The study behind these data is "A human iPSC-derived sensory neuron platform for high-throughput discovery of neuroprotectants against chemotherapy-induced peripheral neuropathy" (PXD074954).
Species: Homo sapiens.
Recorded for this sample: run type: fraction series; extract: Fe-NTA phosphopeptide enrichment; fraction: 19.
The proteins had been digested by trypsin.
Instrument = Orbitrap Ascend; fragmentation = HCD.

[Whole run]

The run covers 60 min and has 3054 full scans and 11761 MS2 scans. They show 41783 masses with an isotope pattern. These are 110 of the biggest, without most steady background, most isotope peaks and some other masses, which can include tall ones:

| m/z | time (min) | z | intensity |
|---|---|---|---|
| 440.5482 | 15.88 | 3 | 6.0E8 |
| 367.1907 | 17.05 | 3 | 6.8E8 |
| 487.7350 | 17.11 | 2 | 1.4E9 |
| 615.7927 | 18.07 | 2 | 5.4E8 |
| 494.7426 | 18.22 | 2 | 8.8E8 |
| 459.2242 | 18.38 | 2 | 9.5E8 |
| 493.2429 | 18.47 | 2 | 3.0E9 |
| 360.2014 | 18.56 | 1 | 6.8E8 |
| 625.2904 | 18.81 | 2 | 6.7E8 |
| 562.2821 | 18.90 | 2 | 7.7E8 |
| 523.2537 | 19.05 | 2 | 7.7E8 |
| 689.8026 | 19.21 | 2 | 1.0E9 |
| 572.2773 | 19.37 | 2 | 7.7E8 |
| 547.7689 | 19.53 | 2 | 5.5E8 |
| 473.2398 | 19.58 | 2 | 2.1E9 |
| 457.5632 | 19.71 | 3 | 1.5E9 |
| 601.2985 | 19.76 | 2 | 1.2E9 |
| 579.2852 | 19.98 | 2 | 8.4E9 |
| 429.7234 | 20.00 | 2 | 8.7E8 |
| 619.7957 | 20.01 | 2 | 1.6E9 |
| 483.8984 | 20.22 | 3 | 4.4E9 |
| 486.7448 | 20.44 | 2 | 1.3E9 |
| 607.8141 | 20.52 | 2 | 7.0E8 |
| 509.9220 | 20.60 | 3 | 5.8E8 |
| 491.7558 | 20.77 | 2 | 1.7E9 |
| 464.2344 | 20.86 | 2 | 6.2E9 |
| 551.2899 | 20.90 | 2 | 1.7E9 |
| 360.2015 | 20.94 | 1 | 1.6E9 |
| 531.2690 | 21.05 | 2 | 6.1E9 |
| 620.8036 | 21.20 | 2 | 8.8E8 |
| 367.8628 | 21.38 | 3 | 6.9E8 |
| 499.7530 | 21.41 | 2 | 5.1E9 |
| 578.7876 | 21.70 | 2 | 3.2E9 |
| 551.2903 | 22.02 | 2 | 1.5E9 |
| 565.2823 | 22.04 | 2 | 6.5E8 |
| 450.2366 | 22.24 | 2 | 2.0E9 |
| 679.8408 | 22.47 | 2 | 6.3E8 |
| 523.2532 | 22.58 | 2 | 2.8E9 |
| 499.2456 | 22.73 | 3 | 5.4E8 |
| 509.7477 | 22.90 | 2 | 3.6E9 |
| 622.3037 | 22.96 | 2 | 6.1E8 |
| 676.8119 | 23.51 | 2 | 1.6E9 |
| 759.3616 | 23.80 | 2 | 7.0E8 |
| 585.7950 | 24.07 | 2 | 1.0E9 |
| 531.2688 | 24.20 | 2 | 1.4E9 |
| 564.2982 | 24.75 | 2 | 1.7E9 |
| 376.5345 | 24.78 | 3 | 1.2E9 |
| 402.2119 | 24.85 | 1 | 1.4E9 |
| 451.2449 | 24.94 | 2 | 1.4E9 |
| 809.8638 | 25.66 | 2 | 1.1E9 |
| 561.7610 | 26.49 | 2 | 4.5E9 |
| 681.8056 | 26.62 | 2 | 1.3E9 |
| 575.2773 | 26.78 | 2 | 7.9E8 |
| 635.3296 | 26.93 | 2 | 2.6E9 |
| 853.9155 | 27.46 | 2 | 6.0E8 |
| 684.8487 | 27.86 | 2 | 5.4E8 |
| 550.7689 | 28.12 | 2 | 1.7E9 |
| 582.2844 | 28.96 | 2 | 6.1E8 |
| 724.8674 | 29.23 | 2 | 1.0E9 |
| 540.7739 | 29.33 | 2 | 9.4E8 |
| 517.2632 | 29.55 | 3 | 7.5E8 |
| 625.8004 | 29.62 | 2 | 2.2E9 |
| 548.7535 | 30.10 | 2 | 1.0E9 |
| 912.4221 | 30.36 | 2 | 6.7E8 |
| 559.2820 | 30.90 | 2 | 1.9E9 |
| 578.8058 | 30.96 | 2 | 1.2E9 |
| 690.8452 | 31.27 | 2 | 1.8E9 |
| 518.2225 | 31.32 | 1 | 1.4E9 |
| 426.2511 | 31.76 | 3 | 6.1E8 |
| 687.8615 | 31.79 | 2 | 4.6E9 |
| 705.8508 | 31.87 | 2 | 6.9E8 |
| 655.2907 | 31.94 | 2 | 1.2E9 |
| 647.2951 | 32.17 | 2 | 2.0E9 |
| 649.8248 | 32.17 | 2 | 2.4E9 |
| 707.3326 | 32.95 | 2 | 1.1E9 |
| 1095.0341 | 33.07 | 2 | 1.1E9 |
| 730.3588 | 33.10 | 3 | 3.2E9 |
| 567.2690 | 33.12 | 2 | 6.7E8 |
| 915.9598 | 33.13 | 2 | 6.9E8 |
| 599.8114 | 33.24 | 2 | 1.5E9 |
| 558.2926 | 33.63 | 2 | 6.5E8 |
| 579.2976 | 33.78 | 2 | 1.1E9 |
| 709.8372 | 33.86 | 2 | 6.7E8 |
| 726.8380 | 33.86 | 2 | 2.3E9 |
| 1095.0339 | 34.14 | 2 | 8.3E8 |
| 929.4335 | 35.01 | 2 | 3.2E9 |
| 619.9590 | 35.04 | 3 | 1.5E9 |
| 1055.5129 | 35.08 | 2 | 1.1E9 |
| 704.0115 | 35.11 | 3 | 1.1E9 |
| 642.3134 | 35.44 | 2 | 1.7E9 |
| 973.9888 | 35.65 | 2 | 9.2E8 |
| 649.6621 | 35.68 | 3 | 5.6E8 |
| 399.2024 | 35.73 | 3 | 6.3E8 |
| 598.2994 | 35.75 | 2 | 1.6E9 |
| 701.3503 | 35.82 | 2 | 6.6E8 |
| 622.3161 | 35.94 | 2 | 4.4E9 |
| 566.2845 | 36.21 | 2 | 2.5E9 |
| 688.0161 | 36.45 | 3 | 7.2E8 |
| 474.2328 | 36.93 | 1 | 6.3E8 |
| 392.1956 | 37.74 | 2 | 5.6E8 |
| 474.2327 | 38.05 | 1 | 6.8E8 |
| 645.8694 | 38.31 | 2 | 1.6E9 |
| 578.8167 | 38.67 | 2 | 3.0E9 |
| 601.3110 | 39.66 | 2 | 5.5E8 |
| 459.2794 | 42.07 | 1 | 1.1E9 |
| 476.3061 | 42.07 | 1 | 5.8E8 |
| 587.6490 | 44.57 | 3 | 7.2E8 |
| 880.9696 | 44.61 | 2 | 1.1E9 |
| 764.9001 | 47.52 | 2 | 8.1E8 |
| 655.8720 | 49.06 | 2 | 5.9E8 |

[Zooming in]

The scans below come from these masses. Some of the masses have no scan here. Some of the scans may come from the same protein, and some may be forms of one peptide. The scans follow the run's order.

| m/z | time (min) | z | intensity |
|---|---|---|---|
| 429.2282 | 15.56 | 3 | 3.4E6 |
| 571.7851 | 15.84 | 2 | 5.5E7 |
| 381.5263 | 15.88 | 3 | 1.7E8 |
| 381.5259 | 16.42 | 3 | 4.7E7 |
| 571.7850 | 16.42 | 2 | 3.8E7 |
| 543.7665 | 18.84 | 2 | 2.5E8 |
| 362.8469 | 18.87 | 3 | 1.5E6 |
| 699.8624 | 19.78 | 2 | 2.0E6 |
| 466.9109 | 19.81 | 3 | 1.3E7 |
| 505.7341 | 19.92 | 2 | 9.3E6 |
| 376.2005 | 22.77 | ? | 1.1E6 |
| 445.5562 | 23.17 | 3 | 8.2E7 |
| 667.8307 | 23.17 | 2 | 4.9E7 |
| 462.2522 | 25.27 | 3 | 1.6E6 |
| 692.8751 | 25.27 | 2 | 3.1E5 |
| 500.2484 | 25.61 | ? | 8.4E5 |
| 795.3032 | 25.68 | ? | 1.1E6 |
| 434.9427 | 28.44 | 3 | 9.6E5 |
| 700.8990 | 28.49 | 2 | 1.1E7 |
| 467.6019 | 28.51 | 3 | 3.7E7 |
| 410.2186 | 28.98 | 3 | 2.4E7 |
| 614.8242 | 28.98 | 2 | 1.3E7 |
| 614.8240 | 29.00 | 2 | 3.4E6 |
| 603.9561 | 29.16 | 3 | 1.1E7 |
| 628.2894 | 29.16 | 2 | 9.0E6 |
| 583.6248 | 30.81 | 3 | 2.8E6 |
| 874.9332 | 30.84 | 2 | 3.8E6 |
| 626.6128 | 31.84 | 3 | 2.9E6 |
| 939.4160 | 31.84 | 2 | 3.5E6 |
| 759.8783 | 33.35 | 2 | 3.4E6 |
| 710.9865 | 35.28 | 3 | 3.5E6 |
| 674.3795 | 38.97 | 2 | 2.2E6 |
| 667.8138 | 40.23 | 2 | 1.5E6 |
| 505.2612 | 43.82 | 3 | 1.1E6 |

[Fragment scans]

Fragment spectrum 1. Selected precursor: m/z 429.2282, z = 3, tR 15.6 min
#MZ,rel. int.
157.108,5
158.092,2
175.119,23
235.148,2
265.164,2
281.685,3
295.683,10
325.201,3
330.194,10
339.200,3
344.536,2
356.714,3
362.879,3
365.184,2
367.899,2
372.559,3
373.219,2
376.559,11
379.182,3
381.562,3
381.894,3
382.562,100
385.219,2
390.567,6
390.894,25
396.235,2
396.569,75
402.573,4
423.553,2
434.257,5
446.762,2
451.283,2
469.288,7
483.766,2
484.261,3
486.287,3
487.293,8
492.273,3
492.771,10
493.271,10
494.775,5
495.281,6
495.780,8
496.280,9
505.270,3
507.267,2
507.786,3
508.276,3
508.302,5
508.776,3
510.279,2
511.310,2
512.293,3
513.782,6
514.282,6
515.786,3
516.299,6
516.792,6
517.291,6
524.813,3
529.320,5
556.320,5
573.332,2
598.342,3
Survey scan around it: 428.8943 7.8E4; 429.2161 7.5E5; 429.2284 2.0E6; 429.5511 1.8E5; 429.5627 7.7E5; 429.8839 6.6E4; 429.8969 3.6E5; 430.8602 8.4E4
ID: (tmtpro)-ERS(ph)PTRR (0.40); none of these (0.60)
Peak assignments: [(157.11, "y1-H2O"), (158.09, "y1-NH3"), (175.12, "y1"), (265.16, "y4^2"), (295.68, "b2^2"), (330.19, "b3-H3PO4^2"), (379.18, "b3^2"), (396.57, "p-H3PO4^3"), (423.55, "p-NH3^3"), (434.26, "b1"), (511.31, "y4-H2O"), (512.29, "y4-NH3"), (529.32, "y4"), (573.33, "b2-NH3"), (598.34, "y5-H3PO4")]

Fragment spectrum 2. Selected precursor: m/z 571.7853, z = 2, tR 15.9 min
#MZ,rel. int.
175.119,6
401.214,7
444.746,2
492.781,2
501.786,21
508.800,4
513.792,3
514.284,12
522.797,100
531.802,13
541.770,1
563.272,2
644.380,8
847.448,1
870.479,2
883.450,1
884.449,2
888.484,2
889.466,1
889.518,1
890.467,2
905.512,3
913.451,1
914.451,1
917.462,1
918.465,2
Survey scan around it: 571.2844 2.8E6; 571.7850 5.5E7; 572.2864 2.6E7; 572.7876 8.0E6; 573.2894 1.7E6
ID: (tmtpro)-RGGS(ph)PER (0.25); none of these (0.75)
Peak assignments: [(175.12, "y1"), (401.21, "y3"), (522.80, "p-H3PO4^2"), (563.27, "p-NH3^2"), (644.38, "b4-H3PO4"), (870.48, "b6-H3PO4")]

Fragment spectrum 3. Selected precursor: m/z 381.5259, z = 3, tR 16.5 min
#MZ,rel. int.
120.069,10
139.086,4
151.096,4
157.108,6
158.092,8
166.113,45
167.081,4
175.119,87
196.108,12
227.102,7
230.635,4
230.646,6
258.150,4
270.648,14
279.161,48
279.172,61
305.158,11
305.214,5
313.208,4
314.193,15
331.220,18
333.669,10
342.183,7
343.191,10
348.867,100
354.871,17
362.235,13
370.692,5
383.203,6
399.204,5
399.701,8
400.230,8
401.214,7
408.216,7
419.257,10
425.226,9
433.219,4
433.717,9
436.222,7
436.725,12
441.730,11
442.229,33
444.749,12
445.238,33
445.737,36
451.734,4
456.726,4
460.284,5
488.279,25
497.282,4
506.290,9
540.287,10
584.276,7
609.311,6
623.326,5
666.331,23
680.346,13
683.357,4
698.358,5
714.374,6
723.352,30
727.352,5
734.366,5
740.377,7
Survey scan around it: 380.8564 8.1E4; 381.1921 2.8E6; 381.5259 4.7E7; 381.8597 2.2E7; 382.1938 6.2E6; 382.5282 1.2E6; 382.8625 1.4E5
ID: (tmtpro)-GGS(ph)PERR (0.99)
Peak assignments: [(157.11, "y1-H2O"), (158.09, "y1-NH3"), (166.11, "y2^2"), (175.12, "y1"), (227.10, "int. PE"), (230.64, "y3^2"), (270.65, "y4-NH3^2"), (279.16, "y4^2"), (305.21, "intact tag"), (313.21, "y2-H2O"), (314.19, "y2-NH3"), (331.22, "y2"), (342.18, "y6-H3PO4^2"), (348.87, "p-H3PO4^3"), (362.24, "b1"), (383.20, "int. PER"), (419.26, "b2"), (488.28, "b3-H3PO4"), (540.29, "y4-NH3"), (683.36, "y6-H3PO4"), (714.37, "b5-H3PO4")]

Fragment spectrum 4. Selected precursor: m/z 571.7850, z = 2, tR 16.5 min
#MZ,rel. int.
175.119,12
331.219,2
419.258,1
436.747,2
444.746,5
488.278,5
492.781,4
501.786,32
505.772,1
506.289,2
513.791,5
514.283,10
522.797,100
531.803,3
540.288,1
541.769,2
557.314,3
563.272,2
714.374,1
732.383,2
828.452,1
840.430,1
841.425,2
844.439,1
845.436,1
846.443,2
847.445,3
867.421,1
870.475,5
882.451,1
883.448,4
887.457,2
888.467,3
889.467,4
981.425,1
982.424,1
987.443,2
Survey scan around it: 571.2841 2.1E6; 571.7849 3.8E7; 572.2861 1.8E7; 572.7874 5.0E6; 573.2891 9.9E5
The same neutral mass as scan 3, in a different charge state and at about the same time. The peaks in common include scan 3's b2, y1 and y2.
ID: (tmtpro)-GGS(ph)PERR (0.98)
Peak assignments: [(175.12, "y1"), (331.22, "y2"), (419.26, "b2"), (488.28, "b3-H3PO4"), (522.80, "p-H3PO4^2"), (540.29, "y4-NH3"), (557.31, "y4"), (563.27, "p-NH3^2"), (714.37, "b5-H3PO4"), (870.48, "b6-H3PO4")]

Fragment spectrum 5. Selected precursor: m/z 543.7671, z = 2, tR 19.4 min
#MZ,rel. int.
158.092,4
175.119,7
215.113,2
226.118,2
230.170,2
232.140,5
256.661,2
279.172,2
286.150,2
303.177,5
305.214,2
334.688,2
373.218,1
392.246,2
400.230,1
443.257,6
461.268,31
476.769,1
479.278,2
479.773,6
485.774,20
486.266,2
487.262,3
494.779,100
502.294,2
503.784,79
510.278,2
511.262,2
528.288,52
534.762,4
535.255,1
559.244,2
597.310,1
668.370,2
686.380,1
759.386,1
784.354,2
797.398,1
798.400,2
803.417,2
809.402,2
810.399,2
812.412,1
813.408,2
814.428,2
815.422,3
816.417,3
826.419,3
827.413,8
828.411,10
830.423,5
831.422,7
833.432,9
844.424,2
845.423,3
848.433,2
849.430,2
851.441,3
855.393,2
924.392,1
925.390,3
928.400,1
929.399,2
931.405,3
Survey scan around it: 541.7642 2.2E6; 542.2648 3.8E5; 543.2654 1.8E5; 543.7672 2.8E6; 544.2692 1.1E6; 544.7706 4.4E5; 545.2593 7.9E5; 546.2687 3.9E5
ID: (tmtpro)-SS(ph)PQAGR (0.99)
Peak assignments: [(158.09, "y1-NH3"), (175.12, "y1"), (215.11, "y2-NH3"), (226.12, "int. PQ"), (232.14, "y2"), (286.15, "y3-NH3"), (303.18, "y3"), (305.21, "intact tag"), (392.25, "b1"), (461.27, "b2-H3PO4"), (494.78, "p-H3PO4^2"), (511.26, "y5-NH3"), (528.29, "y5"), (534.76, "p-H2O^2"), (535.26, "p-NH3^2"), (559.24, "b2"), (597.31, "y6-H3PO4"), (686.38, "b4-H3PO4"), (784.35, "b4"), (855.39, "b5")]

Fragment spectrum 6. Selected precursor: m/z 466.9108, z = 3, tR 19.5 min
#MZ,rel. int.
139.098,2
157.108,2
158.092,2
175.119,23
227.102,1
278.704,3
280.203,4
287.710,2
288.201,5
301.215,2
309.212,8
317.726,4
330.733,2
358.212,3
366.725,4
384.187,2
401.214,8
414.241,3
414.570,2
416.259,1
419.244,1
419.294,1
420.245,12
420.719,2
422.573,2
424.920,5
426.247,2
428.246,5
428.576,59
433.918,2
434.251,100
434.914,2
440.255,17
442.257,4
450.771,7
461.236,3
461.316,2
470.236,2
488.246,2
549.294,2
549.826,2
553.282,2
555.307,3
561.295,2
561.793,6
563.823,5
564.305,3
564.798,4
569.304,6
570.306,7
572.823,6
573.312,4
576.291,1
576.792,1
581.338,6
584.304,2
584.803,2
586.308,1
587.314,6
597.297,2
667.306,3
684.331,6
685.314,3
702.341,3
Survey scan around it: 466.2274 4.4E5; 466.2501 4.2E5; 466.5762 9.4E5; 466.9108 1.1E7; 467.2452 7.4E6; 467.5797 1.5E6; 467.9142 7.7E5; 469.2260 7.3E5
ID: (tmtpro)-RRDVS(ph)PER (0.98)
Peak assignments: [(157.11, "y1-H2O"), (158.09, "y1-NH3"), (175.12, "y1"), (227.10, "int. PE"), (309.21, "b2^2"), (358.21, "b3-NH3^2"), (366.73, "b3^2"), (384.19, "y3-NH3"), (401.21, "y3"), (416.26, "b4^2"), (420.72, "y7-H3PO4^2"), (434.25, "p-H3PO4^3"), (450.77, "b5-H3PO4^2"), (461.24, "p-NH3^3"), (461.32, "b1"), (470.24, "y4-H3PO4"), (563.82, "b7-H3PO4^2"), (569.30, "y5-H3PO4"), (684.33, "y6-H3PO4")]

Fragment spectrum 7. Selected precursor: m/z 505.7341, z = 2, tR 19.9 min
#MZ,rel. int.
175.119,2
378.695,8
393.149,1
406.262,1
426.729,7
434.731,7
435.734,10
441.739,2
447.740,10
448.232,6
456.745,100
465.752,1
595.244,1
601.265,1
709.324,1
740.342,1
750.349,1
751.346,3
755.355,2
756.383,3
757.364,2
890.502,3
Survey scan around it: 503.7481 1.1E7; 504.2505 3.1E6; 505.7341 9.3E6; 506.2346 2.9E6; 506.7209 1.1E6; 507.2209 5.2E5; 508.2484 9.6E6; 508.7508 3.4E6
ID: no reliable match

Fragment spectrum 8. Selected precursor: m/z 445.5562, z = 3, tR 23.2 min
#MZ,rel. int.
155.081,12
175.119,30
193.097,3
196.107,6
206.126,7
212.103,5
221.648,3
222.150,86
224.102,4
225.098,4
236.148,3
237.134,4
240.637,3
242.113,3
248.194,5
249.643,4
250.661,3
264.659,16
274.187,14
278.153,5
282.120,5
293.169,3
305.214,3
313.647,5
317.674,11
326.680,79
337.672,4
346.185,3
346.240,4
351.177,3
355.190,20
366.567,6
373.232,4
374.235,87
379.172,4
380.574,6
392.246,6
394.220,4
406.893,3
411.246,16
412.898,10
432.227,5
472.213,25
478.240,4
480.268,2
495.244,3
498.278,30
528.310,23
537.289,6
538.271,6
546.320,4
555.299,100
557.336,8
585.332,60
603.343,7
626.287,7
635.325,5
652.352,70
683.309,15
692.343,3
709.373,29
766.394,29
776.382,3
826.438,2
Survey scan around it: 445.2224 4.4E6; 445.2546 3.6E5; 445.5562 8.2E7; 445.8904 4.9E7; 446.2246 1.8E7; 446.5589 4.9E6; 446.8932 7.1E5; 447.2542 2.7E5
ID: (tmtpro)-S(ph)PGGPGSHVR (0.99)
Peak assignments: [(155.08, "int. PG"), (175.12, "y1"), (206.13, "y3^2"), (212.10, "int. PGG"), (224.10, "int. PGS-H2O"), (225.10, "int. SH"), (237.13, "int. HV"), (240.64, "y4-H2O^2"), (242.11, "int. PGS"), (249.64, "y4^2"), (274.19, "y2"), (278.15, "y5^2"), (282.12, "int. GSH"), (305.21, "intact tag"), (317.67, "y6-H2O^2"), (326.68, "y6^2"), (346.19, "y7-H2O^2"), (355.19, "y7^2"), (379.17, "int. PGSH"), (394.22, "y3-NH3"), (411.25, "y3"), (412.90, "p-H3PO4^3"), (432.23, "y9^2"), (472.21, "b1"), (478.24, "int. PGSHV"), (480.27, "y4-H2O"), (498.28, "y4"), (528.31, "b3-H3PO4"), (537.29, "y5-H2O"), (538.27, "y5-NH3"), (555.30, "y5"), (585.33, "b4-H3PO4"), (626.29, "b3"), (635.33, "y6-NH3"), (652.35, "y6"), (683.31, "b4"), (692.34, "y7-NH3"), (709.37, "y7"), (766.39, "y8"), (826.44, "b7-H3PO4")]

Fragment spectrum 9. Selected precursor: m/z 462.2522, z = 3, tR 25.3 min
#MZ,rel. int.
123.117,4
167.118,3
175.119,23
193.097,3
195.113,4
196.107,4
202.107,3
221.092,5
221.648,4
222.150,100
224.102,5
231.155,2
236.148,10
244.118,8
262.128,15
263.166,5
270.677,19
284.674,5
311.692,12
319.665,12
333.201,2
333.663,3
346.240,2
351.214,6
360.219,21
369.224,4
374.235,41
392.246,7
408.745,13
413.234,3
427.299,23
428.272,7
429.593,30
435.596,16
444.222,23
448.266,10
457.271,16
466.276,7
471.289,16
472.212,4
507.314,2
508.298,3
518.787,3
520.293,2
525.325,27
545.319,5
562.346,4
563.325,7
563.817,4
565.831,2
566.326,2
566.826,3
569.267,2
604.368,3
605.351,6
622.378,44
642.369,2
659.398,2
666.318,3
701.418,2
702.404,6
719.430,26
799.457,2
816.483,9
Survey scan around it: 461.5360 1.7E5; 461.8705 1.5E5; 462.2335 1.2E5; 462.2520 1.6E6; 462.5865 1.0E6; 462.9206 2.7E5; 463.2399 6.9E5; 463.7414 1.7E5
ID: (tmtpro)-S(ph)PPPPPPRR (0.99)
Peak assignments: [(167.12, "int. PP-CO"), (175.12, "y1"), (195.11, "int. PP"), (263.17, "y4^2"), (311.69, "y5^2"), (351.21, "int. PPR"), (360.22, "y6^2"), (408.75, "y7^2"), (428.27, "y3"), (429.59, "p-H3PO4^3"), (444.22, "a1"), (448.27, "int. PPPR"), (457.27, "y8^2"), (471.29, "b2-H3PO4"), (472.21, "b1"), (507.31, "y4-H2O"), (508.30, "y4-NH3"), (525.33, "y4"), (545.32, "int. PPPPR"), (569.27, "b2"), (605.35, "y5-NH3"), (622.38, "y5"), (642.37, "int. PPPPPR"), (666.32, "b3"), (702.40, "y6-NH3"), (719.43, "y6"), (799.46, "y7-NH3"), (816.48, "y7")]

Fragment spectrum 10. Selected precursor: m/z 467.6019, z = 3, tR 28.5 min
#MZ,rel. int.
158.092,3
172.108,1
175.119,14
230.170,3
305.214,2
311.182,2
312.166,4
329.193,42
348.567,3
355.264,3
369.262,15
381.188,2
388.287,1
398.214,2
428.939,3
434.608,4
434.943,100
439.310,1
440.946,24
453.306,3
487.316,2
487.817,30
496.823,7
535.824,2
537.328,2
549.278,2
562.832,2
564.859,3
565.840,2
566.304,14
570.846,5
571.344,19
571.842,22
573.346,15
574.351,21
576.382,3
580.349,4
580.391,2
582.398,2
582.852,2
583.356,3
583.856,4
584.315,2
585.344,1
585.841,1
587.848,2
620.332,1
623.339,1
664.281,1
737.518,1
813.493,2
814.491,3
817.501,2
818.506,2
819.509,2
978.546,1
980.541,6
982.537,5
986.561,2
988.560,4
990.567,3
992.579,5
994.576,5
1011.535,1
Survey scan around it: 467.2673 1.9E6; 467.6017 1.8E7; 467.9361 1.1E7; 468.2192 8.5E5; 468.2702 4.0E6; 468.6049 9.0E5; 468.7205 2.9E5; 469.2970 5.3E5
ID: (tmtpro)-K(tmtpro)PAS(ph)PGR (0.95)
Peak assignments: [(158.09, "y1-NH3"), (175.12, "y1"), (305.21, "intact tag"), (311.18, "y3-H2O"), (312.17, "y3-NH3"), (329.19, "y3"), (369.26, "b1^2"), (398.21, "y4-H3PO4"), (434.94, "p-H3PO4^3"), (453.31, "b3^2"), (487.82, "b4-H3PO4^2"), (564.86, "b6-H3PO4^2"), (566.30, "y6-H3PO4"), (664.28, "y6"), (737.52, "b1")]

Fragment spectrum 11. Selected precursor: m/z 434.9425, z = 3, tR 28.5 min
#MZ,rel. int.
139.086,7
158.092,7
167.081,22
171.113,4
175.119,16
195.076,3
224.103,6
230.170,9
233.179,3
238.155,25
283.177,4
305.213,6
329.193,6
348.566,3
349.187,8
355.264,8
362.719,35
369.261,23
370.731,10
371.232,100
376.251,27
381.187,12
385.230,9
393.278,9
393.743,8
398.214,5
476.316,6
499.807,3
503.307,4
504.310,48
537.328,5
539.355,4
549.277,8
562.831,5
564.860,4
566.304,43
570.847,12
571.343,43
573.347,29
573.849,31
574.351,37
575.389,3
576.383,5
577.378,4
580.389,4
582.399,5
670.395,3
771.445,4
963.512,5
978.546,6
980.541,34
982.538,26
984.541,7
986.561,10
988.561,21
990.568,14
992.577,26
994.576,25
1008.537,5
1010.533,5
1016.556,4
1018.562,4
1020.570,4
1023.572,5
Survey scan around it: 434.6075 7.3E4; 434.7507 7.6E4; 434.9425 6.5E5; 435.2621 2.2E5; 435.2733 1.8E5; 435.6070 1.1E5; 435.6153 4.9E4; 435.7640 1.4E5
ID: (tmtpro)-K(tmtpro)PAS(-h2o)PGR (0.40); none of these (0.60)
Peak assignments: [(158.09, "y1-NH3"), (175.12, "y1"), (305.21, "intact tag"), (329.19, "y3"), (369.26, "b1^2"), (381.19, "y4-NH3"), (398.21, "y4"), (549.28, "y6-NH3"), (564.86, "b6^2"), (566.30, "y6")]

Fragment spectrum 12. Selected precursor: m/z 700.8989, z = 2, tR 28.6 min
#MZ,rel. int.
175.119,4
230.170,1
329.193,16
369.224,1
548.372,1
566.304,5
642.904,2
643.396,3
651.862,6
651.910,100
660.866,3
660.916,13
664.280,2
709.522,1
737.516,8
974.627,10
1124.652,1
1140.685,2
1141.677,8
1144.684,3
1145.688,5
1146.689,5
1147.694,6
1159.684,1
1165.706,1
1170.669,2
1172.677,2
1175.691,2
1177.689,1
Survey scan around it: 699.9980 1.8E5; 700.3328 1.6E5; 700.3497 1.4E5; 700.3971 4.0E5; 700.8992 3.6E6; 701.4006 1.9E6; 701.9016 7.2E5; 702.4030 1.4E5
Same neutral mass as scan 10, in a different charge state and at about the same time. The peaks in common include scan 10's b1, y1, y3 and y6.
ID: (tmtpro)-K(tmtpro)PAS(ph)PGR (0.75); (tmtpro)-K(tmtpro)APS(ph)GPR (0.05); none of these (0.20)
Different peptides fit this precursor.
Peak assignments (first sequence): [(175.12, "y1"), (329.19, "y3"), (566.30, "y6-H3PO4"), (651.91, "p-H3PO4^2"), (664.28, "y6"), (709.52, "a1"), (737.52, "b1"), (974.63, "b4-H3PO4")]

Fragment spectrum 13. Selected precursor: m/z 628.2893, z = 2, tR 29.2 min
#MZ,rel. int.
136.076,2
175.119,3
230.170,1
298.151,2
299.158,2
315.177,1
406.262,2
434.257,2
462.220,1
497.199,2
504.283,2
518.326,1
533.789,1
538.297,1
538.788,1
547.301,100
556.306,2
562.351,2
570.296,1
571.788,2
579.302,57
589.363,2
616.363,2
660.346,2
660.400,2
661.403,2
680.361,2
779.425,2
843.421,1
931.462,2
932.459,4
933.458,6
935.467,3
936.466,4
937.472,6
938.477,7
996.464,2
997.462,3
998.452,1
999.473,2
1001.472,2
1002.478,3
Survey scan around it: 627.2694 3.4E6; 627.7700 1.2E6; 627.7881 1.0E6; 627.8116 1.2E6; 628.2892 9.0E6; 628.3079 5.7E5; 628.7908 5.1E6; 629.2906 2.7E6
ID: (tmtpro)-EM(ox)VYAS(ph)R (0.95)
Peak assignments: [(136.08, "Y immonium"), (175.12, "y1"), (315.18, "y3-H3PO4"), (406.26, "a1"), (434.26, "b1"), (579.30, "p-H3PO4^2"), (616.36, "b3-CH4SO"), (680.36, "b3"), (779.43, "b4-CH4SO"), (843.42, "b4")]

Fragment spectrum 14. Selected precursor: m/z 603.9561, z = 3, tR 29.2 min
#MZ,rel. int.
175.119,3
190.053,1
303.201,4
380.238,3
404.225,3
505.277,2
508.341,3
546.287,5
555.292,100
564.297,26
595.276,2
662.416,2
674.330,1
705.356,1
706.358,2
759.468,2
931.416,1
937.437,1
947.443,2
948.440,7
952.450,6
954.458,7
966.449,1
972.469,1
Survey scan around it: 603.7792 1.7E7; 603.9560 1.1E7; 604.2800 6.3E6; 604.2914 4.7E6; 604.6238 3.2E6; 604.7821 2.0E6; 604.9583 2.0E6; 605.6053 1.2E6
ID: (ac)-M(ox)ERSPPQS(ph)PGPGK(tmtpro) (0.55); (ac)-M(ox)ERS(ph)PPQSPGPGK(tmtpro) (0.30)
The peaks do not settle the modification site.
Peak assignments (first sequence): [(190.05, "b1"), (303.20, "y3^2"), (380.24, "y5^2"), (508.34, "y2"), (662.42, "y4"), (759.47, "y5")]

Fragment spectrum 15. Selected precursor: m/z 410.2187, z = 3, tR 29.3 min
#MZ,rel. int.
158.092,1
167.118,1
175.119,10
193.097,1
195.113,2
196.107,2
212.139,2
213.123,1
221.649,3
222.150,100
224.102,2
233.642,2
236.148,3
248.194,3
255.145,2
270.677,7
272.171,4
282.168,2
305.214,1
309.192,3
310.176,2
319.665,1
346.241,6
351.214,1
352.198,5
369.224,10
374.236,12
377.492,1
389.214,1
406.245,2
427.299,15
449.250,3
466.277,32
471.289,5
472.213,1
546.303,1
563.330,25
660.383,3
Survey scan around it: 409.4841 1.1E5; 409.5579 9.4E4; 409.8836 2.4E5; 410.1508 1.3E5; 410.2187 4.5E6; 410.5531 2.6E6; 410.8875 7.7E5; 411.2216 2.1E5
Compared with scan 9, this peptide measures about 156.10 Da lighter. The peaks in common include that scan's b1 and y1. Moved by the same mass, divided by the ion's charge: scan 9's y3 to 272.17 (y2 here), y4 to 369.22 (y3 here), y5 to 466.28 (y4 here), y5^2 to 233.64 (y4^2 here), y6 to 563.33 (y5 here).
ID: (tmtpro)-S(ph)PPPPPPR (0.99)
Peak assignments: [(158.09, "y1-NH3"), (175.12, "y1"), (233.64, "y4^2"), (255.15, "y2-NH3"), (272.17, "y2"), (282.17, "y5^2"), (305.21, "intact tag"), (351.21, "y3-H2O"), (352.20, "y3-NH3"), (369.22, "y3"), (449.25, "y4-NH3"), (466.28, "y4"), (471.29, "b2-H3PO4"), (472.21, "b1"), (546.30, "y5-NH3"), (563.33, "y5"), (660.38, "y6")]

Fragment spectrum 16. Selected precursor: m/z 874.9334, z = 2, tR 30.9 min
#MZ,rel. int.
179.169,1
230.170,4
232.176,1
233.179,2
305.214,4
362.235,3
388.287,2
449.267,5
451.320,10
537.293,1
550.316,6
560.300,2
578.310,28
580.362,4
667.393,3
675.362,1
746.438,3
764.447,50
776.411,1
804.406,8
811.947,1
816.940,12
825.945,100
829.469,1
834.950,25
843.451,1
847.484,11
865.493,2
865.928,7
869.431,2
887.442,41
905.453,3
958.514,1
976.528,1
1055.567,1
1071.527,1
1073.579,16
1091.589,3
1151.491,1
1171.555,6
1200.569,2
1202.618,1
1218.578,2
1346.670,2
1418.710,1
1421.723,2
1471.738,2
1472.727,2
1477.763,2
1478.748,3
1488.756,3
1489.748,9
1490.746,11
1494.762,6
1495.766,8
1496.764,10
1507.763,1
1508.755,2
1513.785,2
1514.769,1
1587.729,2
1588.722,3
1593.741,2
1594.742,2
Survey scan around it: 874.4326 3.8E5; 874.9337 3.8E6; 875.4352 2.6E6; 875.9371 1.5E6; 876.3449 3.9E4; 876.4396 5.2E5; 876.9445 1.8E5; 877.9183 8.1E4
ID: (tmtpro)-GSEPET(ph)PSEK(tmtpro) (0.99)
Peak assignments: [(305.21, "intact tag"), (362.24, "b1"), (449.27, "b2"), (451.32, "y1"), (537.29, "y7-H3PO4^2"), (550.32, "a3"), (560.30, "b3-H2O"), (578.31, "b3"), (580.36, "y2"), (667.39, "y3"), (675.36, "b4"), (746.44, "y4-H2O"), (764.45, "y4"), (776.41, "a5"), (804.41, "b5"), (825.95, "p-H3PO4^2"), (847.48, "y5-H3PO4"), (865.93, "p-H2O^2"), (887.44, "b6-H3PO4"), (976.53, "y6-H3PO4"), (1071.53, "b8-H3PO4"), (1073.58, "y7-H3PO4"), (1151.49, "b8-H2O"), (1171.56, "y7"), (1200.57, "b9-H3PO4"), (1202.62, "y8-H3PO4")]

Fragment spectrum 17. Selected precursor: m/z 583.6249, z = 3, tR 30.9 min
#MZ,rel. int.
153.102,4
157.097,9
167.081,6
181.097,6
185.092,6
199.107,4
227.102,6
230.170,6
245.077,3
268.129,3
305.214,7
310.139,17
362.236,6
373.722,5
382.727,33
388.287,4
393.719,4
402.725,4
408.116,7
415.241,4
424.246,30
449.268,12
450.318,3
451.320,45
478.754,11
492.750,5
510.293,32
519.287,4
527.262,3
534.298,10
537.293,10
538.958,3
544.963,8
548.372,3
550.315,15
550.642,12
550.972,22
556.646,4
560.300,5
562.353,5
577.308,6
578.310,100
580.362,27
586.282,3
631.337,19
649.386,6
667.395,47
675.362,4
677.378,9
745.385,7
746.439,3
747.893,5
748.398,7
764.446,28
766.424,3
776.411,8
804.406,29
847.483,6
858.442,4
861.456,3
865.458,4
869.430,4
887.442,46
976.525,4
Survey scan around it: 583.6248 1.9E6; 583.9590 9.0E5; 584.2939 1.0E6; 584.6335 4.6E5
The same neutral mass as scan 16, at another charge and at about the same time. The peaks in common include scan 16's b2, b3, b4, b5, y1, y2, y3 and y4.
ID: (tmtpro)-GSEPET(ph)PSEK(tmtpro) (0.99)
Peak assignments: [(157.10, "int. PS-CO"), (167.08, "int. PS-H2O"), (185.09, "int. PS"), (199.11, "int. EP-CO"), (227.10, "int. EP"), (305.21, "intact tag"), (362.24, "b1"), (373.72, "y4-H2O^2"), (382.73, "y4^2"), (408.12, "int. PET(ph)"), (424.25, "y5-H3PO4^2"), (449.27, "b2"), (451.32, "y1"), (537.29, "y7-H3PO4^2"), (550.32, "a3"), (560.30, "b3-H2O"), (562.35, "y2-H2O"), (578.31, "b3"), (580.36, "y2"), (586.28, "y7^2"), (649.39, "y3-H2O"), (667.40, "y3"), (675.36, "b4"), (746.44, "y4-H2O"), (764.45, "y4"), (776.41, "a5"), (804.41, "b5"), (847.48, "y5-H3PO4"), (887.44, "b6-H3PO4"), (976.53, "y6-H3PO4")]

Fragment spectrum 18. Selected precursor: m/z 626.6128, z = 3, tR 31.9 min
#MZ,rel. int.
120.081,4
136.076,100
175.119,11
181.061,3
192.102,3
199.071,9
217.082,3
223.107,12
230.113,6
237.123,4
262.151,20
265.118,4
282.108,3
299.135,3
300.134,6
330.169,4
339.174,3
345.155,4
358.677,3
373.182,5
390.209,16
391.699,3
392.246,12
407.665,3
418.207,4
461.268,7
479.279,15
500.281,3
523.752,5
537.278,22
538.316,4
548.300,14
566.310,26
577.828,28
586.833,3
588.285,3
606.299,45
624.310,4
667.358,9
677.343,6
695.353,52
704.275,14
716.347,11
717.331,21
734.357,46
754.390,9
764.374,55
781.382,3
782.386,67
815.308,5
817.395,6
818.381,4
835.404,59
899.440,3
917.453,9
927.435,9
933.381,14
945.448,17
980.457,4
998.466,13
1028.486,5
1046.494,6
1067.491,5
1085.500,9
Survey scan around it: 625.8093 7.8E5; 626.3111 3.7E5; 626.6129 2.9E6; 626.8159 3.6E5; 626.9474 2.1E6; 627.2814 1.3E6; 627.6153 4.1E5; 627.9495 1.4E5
ID: (tmtpro)-SSSESYTQS(ph)FQSR (0.99)
Peak assignments: [(120.08, "F immonium"), (136.08, "Y immonium"), (175.12, "y1"), (199.07, "int. SE-H2O"), (217.08, "int. SE"), (230.11, "int. TQ"), (237.12, "int. YT-CO"), (262.15, "y2"), (265.12, "int. YT"), (373.18, "y3-NH3"), (390.21, "y3"), (392.25, "b1"), (407.67, "y6-H2O^2"), (418.21, "y7-H3PO4^2"), (461.27, "b2-H2O"), (479.28, "b2"), (537.28, "y4"), (538.32, "a3"), (548.30, "b3-H2O"), (566.31, "b3"), (606.30, "y5-H3PO4"), (667.36, "a4"), (677.34, "b4-H2O"), (695.35, "b4"), (704.28, "y5"), (734.36, "y6-H3PO4"), (754.39, "a5"), (764.37, "b5-H2O"), (782.39, "b5"), (815.31, "y6-NH3"), (835.40, "y7-H3PO4"), (917.45, "a6"), (927.44, "b6-H2O"), (933.38, "y7"), (945.45, "b6"), (998.47, "y8-H3PO4"), (1028.49, "b7-H2O"), (1046.49, "b7"), (1085.50, "y9-H3PO4")]

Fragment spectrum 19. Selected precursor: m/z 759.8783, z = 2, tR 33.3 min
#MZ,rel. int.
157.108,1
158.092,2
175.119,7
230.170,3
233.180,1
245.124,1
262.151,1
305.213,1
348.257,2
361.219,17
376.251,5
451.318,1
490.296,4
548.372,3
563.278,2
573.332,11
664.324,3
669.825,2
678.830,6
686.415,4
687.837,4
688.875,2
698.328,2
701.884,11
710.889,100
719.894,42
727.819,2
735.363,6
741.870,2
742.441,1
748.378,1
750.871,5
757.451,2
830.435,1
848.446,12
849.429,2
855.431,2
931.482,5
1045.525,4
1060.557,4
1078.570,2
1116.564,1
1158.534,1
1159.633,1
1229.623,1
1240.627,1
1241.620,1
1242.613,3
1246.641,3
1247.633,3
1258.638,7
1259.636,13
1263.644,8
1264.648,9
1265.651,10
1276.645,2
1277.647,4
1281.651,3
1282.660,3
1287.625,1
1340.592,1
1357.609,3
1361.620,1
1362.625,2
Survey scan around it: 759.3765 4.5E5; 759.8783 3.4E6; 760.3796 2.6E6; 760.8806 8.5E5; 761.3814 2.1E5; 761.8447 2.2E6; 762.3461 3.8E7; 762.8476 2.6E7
ID: (tmtpro)-ANT(ph)LATSDVSR (0.99)
Peak assignments: [(157.11, "y1-H2O"), (158.09, "y1-NH3"), (175.12, "y1"), (245.12, "y2-NH3"), (262.15, "y2"), (305.21, "intact tag"), (348.26, "a1"), (361.22, "y3"), (376.25, "b1"), (490.30, "b2"), (563.28, "y5"), (573.33, "b3-H3PO4"), (664.32, "y6"), (686.42, "b4-H3PO4"), (710.89, "p-H3PO4^2"), (735.36, "y7"), (750.87, "p-H2O^2"), (757.45, "b5-H3PO4"), (830.44, "y8-H2O"), (848.45, "y8"), (855.43, "b5"), (931.48, "y9-H3PO4"), (1045.53, "y10-H3PO4"), (1060.56, "b8-H3PO4"), (1158.53, "b8"), (1159.63, "b9-H3PO4")]

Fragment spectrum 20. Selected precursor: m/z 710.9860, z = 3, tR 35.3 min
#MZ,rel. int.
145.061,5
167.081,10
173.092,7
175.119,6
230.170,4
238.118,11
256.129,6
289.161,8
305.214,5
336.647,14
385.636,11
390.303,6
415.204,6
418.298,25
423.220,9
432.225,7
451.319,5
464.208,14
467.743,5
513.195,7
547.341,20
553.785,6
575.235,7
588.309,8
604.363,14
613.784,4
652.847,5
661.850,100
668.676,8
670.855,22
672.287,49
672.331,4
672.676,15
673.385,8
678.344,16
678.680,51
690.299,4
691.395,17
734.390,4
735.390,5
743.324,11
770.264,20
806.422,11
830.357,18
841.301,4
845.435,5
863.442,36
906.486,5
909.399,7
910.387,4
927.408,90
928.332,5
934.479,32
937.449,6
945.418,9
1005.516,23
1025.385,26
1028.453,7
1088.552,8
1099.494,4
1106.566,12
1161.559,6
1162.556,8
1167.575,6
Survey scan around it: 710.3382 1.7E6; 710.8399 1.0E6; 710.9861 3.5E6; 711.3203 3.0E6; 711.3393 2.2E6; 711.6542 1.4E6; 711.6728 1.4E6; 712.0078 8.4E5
ID: (tmtpro)-IEGSN(deam)GAATPSAPC(cam)GS(ph)GGR (0.90)
Peak assignments: [(145.06, "int. GS"), (173.09, "int. AT"), (175.12, "y1"), (238.12, "int. PSA-H2O"), (256.13, "int. PSA"), (289.16, "y3"), (305.21, "intact tag"), (336.65, "y7-H3PO4^2"), (385.64, "y7^2"), (390.30, "a1"), (415.20, "y5-H3PO4"), (418.30, "b1"), (464.21, "y10-H3PO4^2"), (513.20, "y10^2"), (547.34, "b2"), (575.24, "y6-H3PO4"), (604.36, "b3"), (672.29, "y7-H3PO4"), (673.39, "b4-H2O"), (691.40, "b4"), (743.32, "y8-H3PO4"), (770.26, "y7"), (806.42, "b5"), (830.36, "y9-H3PO4"), (841.30, "y8"), (845.44, "b6-H2O"), (863.44, "b6"), (906.49, "a7"), (927.41, "y10-H3PO4"), (928.33, "y9"), (934.48, "b7"), (1005.52, "b8"), (1025.39, "y10"), (1028.45, "y11-H3PO4"), (1088.55, "b9-H2O"), (1099.49, "y12-H3PO4"), (1106.57, "b9")]

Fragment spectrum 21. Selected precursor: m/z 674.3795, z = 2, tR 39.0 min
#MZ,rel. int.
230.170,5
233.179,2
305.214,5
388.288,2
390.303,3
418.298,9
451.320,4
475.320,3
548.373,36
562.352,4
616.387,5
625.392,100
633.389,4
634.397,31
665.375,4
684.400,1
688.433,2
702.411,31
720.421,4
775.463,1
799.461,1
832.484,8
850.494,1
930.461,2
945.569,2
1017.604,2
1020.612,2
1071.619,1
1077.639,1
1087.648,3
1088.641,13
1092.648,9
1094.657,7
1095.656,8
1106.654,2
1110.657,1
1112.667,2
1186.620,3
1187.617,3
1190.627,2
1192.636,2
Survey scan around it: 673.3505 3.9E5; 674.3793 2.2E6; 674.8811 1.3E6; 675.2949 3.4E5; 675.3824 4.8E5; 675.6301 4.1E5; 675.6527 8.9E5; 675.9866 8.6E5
ID: (tmtpro)-LGSAS(ph)PK(tmtpro) (0.99)
Peak assignments: [(305.21, "intact tag"), (390.30, "a1"), (418.30, "b1"), (451.32, "y1"), (475.32, "b2"), (548.37, "y2"), (562.35, "b3"), (625.39, "p-H3PO4^2"), (633.39, "b4"), (665.38, "p-H2O^2"), (688.43, "y4-H3PO4"), (702.41, "b5-H3PO4"), (775.46, "y5-H3PO4"), (799.46, "b6-H3PO4"), (832.48, "y6-H3PO4"), (930.46, "y6")]

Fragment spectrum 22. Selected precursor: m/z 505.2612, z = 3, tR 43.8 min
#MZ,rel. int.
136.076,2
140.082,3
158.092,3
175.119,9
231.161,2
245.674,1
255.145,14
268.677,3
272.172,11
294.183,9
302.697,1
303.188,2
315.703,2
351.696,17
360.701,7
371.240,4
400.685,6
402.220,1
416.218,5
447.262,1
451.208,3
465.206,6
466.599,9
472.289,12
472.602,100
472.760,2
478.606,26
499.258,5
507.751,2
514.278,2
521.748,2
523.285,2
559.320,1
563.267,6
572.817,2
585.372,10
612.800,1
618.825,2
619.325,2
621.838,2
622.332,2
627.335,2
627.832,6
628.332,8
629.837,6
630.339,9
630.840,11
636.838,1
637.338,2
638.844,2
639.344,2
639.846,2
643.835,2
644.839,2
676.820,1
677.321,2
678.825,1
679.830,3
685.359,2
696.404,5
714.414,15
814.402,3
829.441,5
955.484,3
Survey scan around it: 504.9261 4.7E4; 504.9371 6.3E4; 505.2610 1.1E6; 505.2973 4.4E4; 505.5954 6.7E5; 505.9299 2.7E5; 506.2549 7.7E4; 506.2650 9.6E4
ID: (tmtpro)-RGS(ph)DELTVPR (0.99)
Peak assignments: [(158.09, "y1-NH3"), (175.12, "y1"), (231.16, "b1^2"), (255.15, "y2-NH3"), (272.17, "y2"), (294.18, "b3-H3PO4^2"), (351.70, "b4-H3PO4^2"), (371.24, "y3"), (400.69, "b4^2"), (416.22, "b5-H3PO4^2"), (465.21, "b5^2"), (472.29, "y4"), (472.60, "p-H3PO4^3"), (472.76, "b6-H3PO4^2"), (499.26, "p-H2O^3"), (521.75, "b6^2"), (523.29, "b7-H3PO4^2"), (563.27, "b7-H2O^2"), (572.82, "b8-H3PO4^2"), (585.37, "y5"), (612.80, "b8-H2O^2"), (696.40, "y6-H2O"), (714.41, "y6"), (829.44, "y7"), (955.48, "y9-H3PO4")]

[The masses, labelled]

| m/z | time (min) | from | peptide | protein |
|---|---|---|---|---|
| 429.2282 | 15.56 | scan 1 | (tmtpro)-ERS(ph)PTRR (only a guess) | MAGI1, if the peptide is right |
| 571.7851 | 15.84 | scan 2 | (tmtpro)-RGGS(ph)PER (only a guess) | MAGI1, if the peptide is right |
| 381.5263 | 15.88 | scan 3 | (tmtpro)-GGS(ph)PERR | MAGI1 (or a close relative) |
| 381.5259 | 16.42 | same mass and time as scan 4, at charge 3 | (tmtpro)-GGS(ph)PERR | MAGI1 (or a close relative) |
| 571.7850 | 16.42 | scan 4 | (tmtpro)-GGS(ph)PERR | MAGI1 (or a close relative) |
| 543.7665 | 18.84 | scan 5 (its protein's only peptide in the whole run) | (tmtpro)-SS(ph)PQAGR | CARMIL1 (or a close relative) (rests on one peptide) |
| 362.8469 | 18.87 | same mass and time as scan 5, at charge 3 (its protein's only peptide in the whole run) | (tmtpro)-SS(ph)PQAGR | CARMIL1 (or a close relative) (rests on one peptide) |
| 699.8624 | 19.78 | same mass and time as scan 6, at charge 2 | (tmtpro)-RRDVS(ph)PER | MAGI1 |
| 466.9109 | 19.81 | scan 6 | (tmtpro)-RRDVS(ph)PER | MAGI1 |
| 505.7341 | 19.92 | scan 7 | unknown | - |
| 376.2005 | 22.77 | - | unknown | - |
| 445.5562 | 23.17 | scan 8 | (tmtpro)-S(ph)PGGPGSHVR | TRIM3 |
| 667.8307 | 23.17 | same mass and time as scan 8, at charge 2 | (tmtpro)-S(ph)PGGPGSHVR | TRIM3 |
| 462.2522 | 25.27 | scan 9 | (tmtpro)-S(ph)PPPPPPRR | SRCIN1 |
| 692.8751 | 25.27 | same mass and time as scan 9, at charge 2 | (tmtpro)-S(ph)PPPPPPRR | SRCIN1 |
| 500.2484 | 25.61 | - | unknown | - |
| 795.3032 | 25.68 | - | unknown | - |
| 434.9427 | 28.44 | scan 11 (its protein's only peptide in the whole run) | (tmtpro)-K(tmtpro)PAS(-h2o)PGR (only a guess) | ZNF219, if the peptide is right (rests on one peptide) |
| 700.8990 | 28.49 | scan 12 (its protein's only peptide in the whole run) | (tmtpro)-K(tmtpro)PAS(ph)PGR (uncertain) | ZNF219, if the peptide is right (rests on one peptide) |
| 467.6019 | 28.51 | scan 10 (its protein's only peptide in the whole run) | (tmtpro)-K(tmtpro)PAS(ph)PGR | ZNF219 (rests on one peptide) |
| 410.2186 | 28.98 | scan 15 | (tmtpro)-S(ph)PPPPPPR | SRCIN1 (or a close relative) |
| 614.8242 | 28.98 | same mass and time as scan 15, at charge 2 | (tmtpro)-S(ph)PPPPPPR | SRCIN1 (or a close relative) |
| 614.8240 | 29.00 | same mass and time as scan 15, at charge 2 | (tmtpro)-S(ph)PPPPPPR | SRCIN1 (or a close relative) |
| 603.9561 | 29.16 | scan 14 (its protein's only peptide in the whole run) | (ac)-M(ox)ERSPPQS(ph)PGPGK(tmtpro) (site uncertain) | TXNRD3 (rests on one peptide) |
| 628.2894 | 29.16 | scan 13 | (tmtpro)-EM(ox)VYAS(ph)R | SRCIN1 |
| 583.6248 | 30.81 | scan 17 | (tmtpro)-GSEPET(ph)PSEK(tmtpro) | SRCIN1 |
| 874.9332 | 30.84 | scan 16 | (tmtpro)-GSEPET(ph)PSEK(tmtpro) | SRCIN1 |
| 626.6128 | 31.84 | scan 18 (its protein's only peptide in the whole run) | (tmtpro)-SSSESYTQS(ph)FQSR | PI4K2A (rests on one peptide) |
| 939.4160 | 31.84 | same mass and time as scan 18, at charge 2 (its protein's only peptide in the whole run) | (tmtpro)-SSSESYTQS(ph)FQSR | PI4K2A (rests on one peptide) |
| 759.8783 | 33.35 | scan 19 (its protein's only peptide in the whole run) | (tmtpro)-ANT(ph)LATSDVSR | MPHOSPH9 (rests on one peptide) |
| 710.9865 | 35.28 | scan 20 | (tmtpro)-IEGSN(deam)GAATPSAPC(cam)GS(ph)GGR | SRCIN1 |
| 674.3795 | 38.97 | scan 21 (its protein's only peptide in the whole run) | (tmtpro)-LGSAS(ph)PK(tmtpro) | SIPA1 (rests on one peptide) |
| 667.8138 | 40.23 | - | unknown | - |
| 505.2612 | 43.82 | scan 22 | (tmtpro)-RGS(ph)DELTVPR | SRCIN1 |

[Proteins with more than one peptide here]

- Scans 3, 4 and 6: 2 peptides of Membrane-associated guanylate kinase, WW and PDZ domain-containing protein 1 (MAGI1, Q96QZ7). These scans cover residues 1375-1382 and 1418-1424 of its 1491 residues. 1 of the peptides could also come from a close relative. Scans 1 and 2 may belong here too.
- Scans 9, 13, 15, 16, 17, 20 and 22: 6 peptides of SRC kinase signaling inhibitor 1 (SRCIN1, Q9C0H9). These scans cover residues 280-286, 591-619, 985-994 and 1003-1011 of its 1183 residues. 1 of the peptides could also come from a close relative.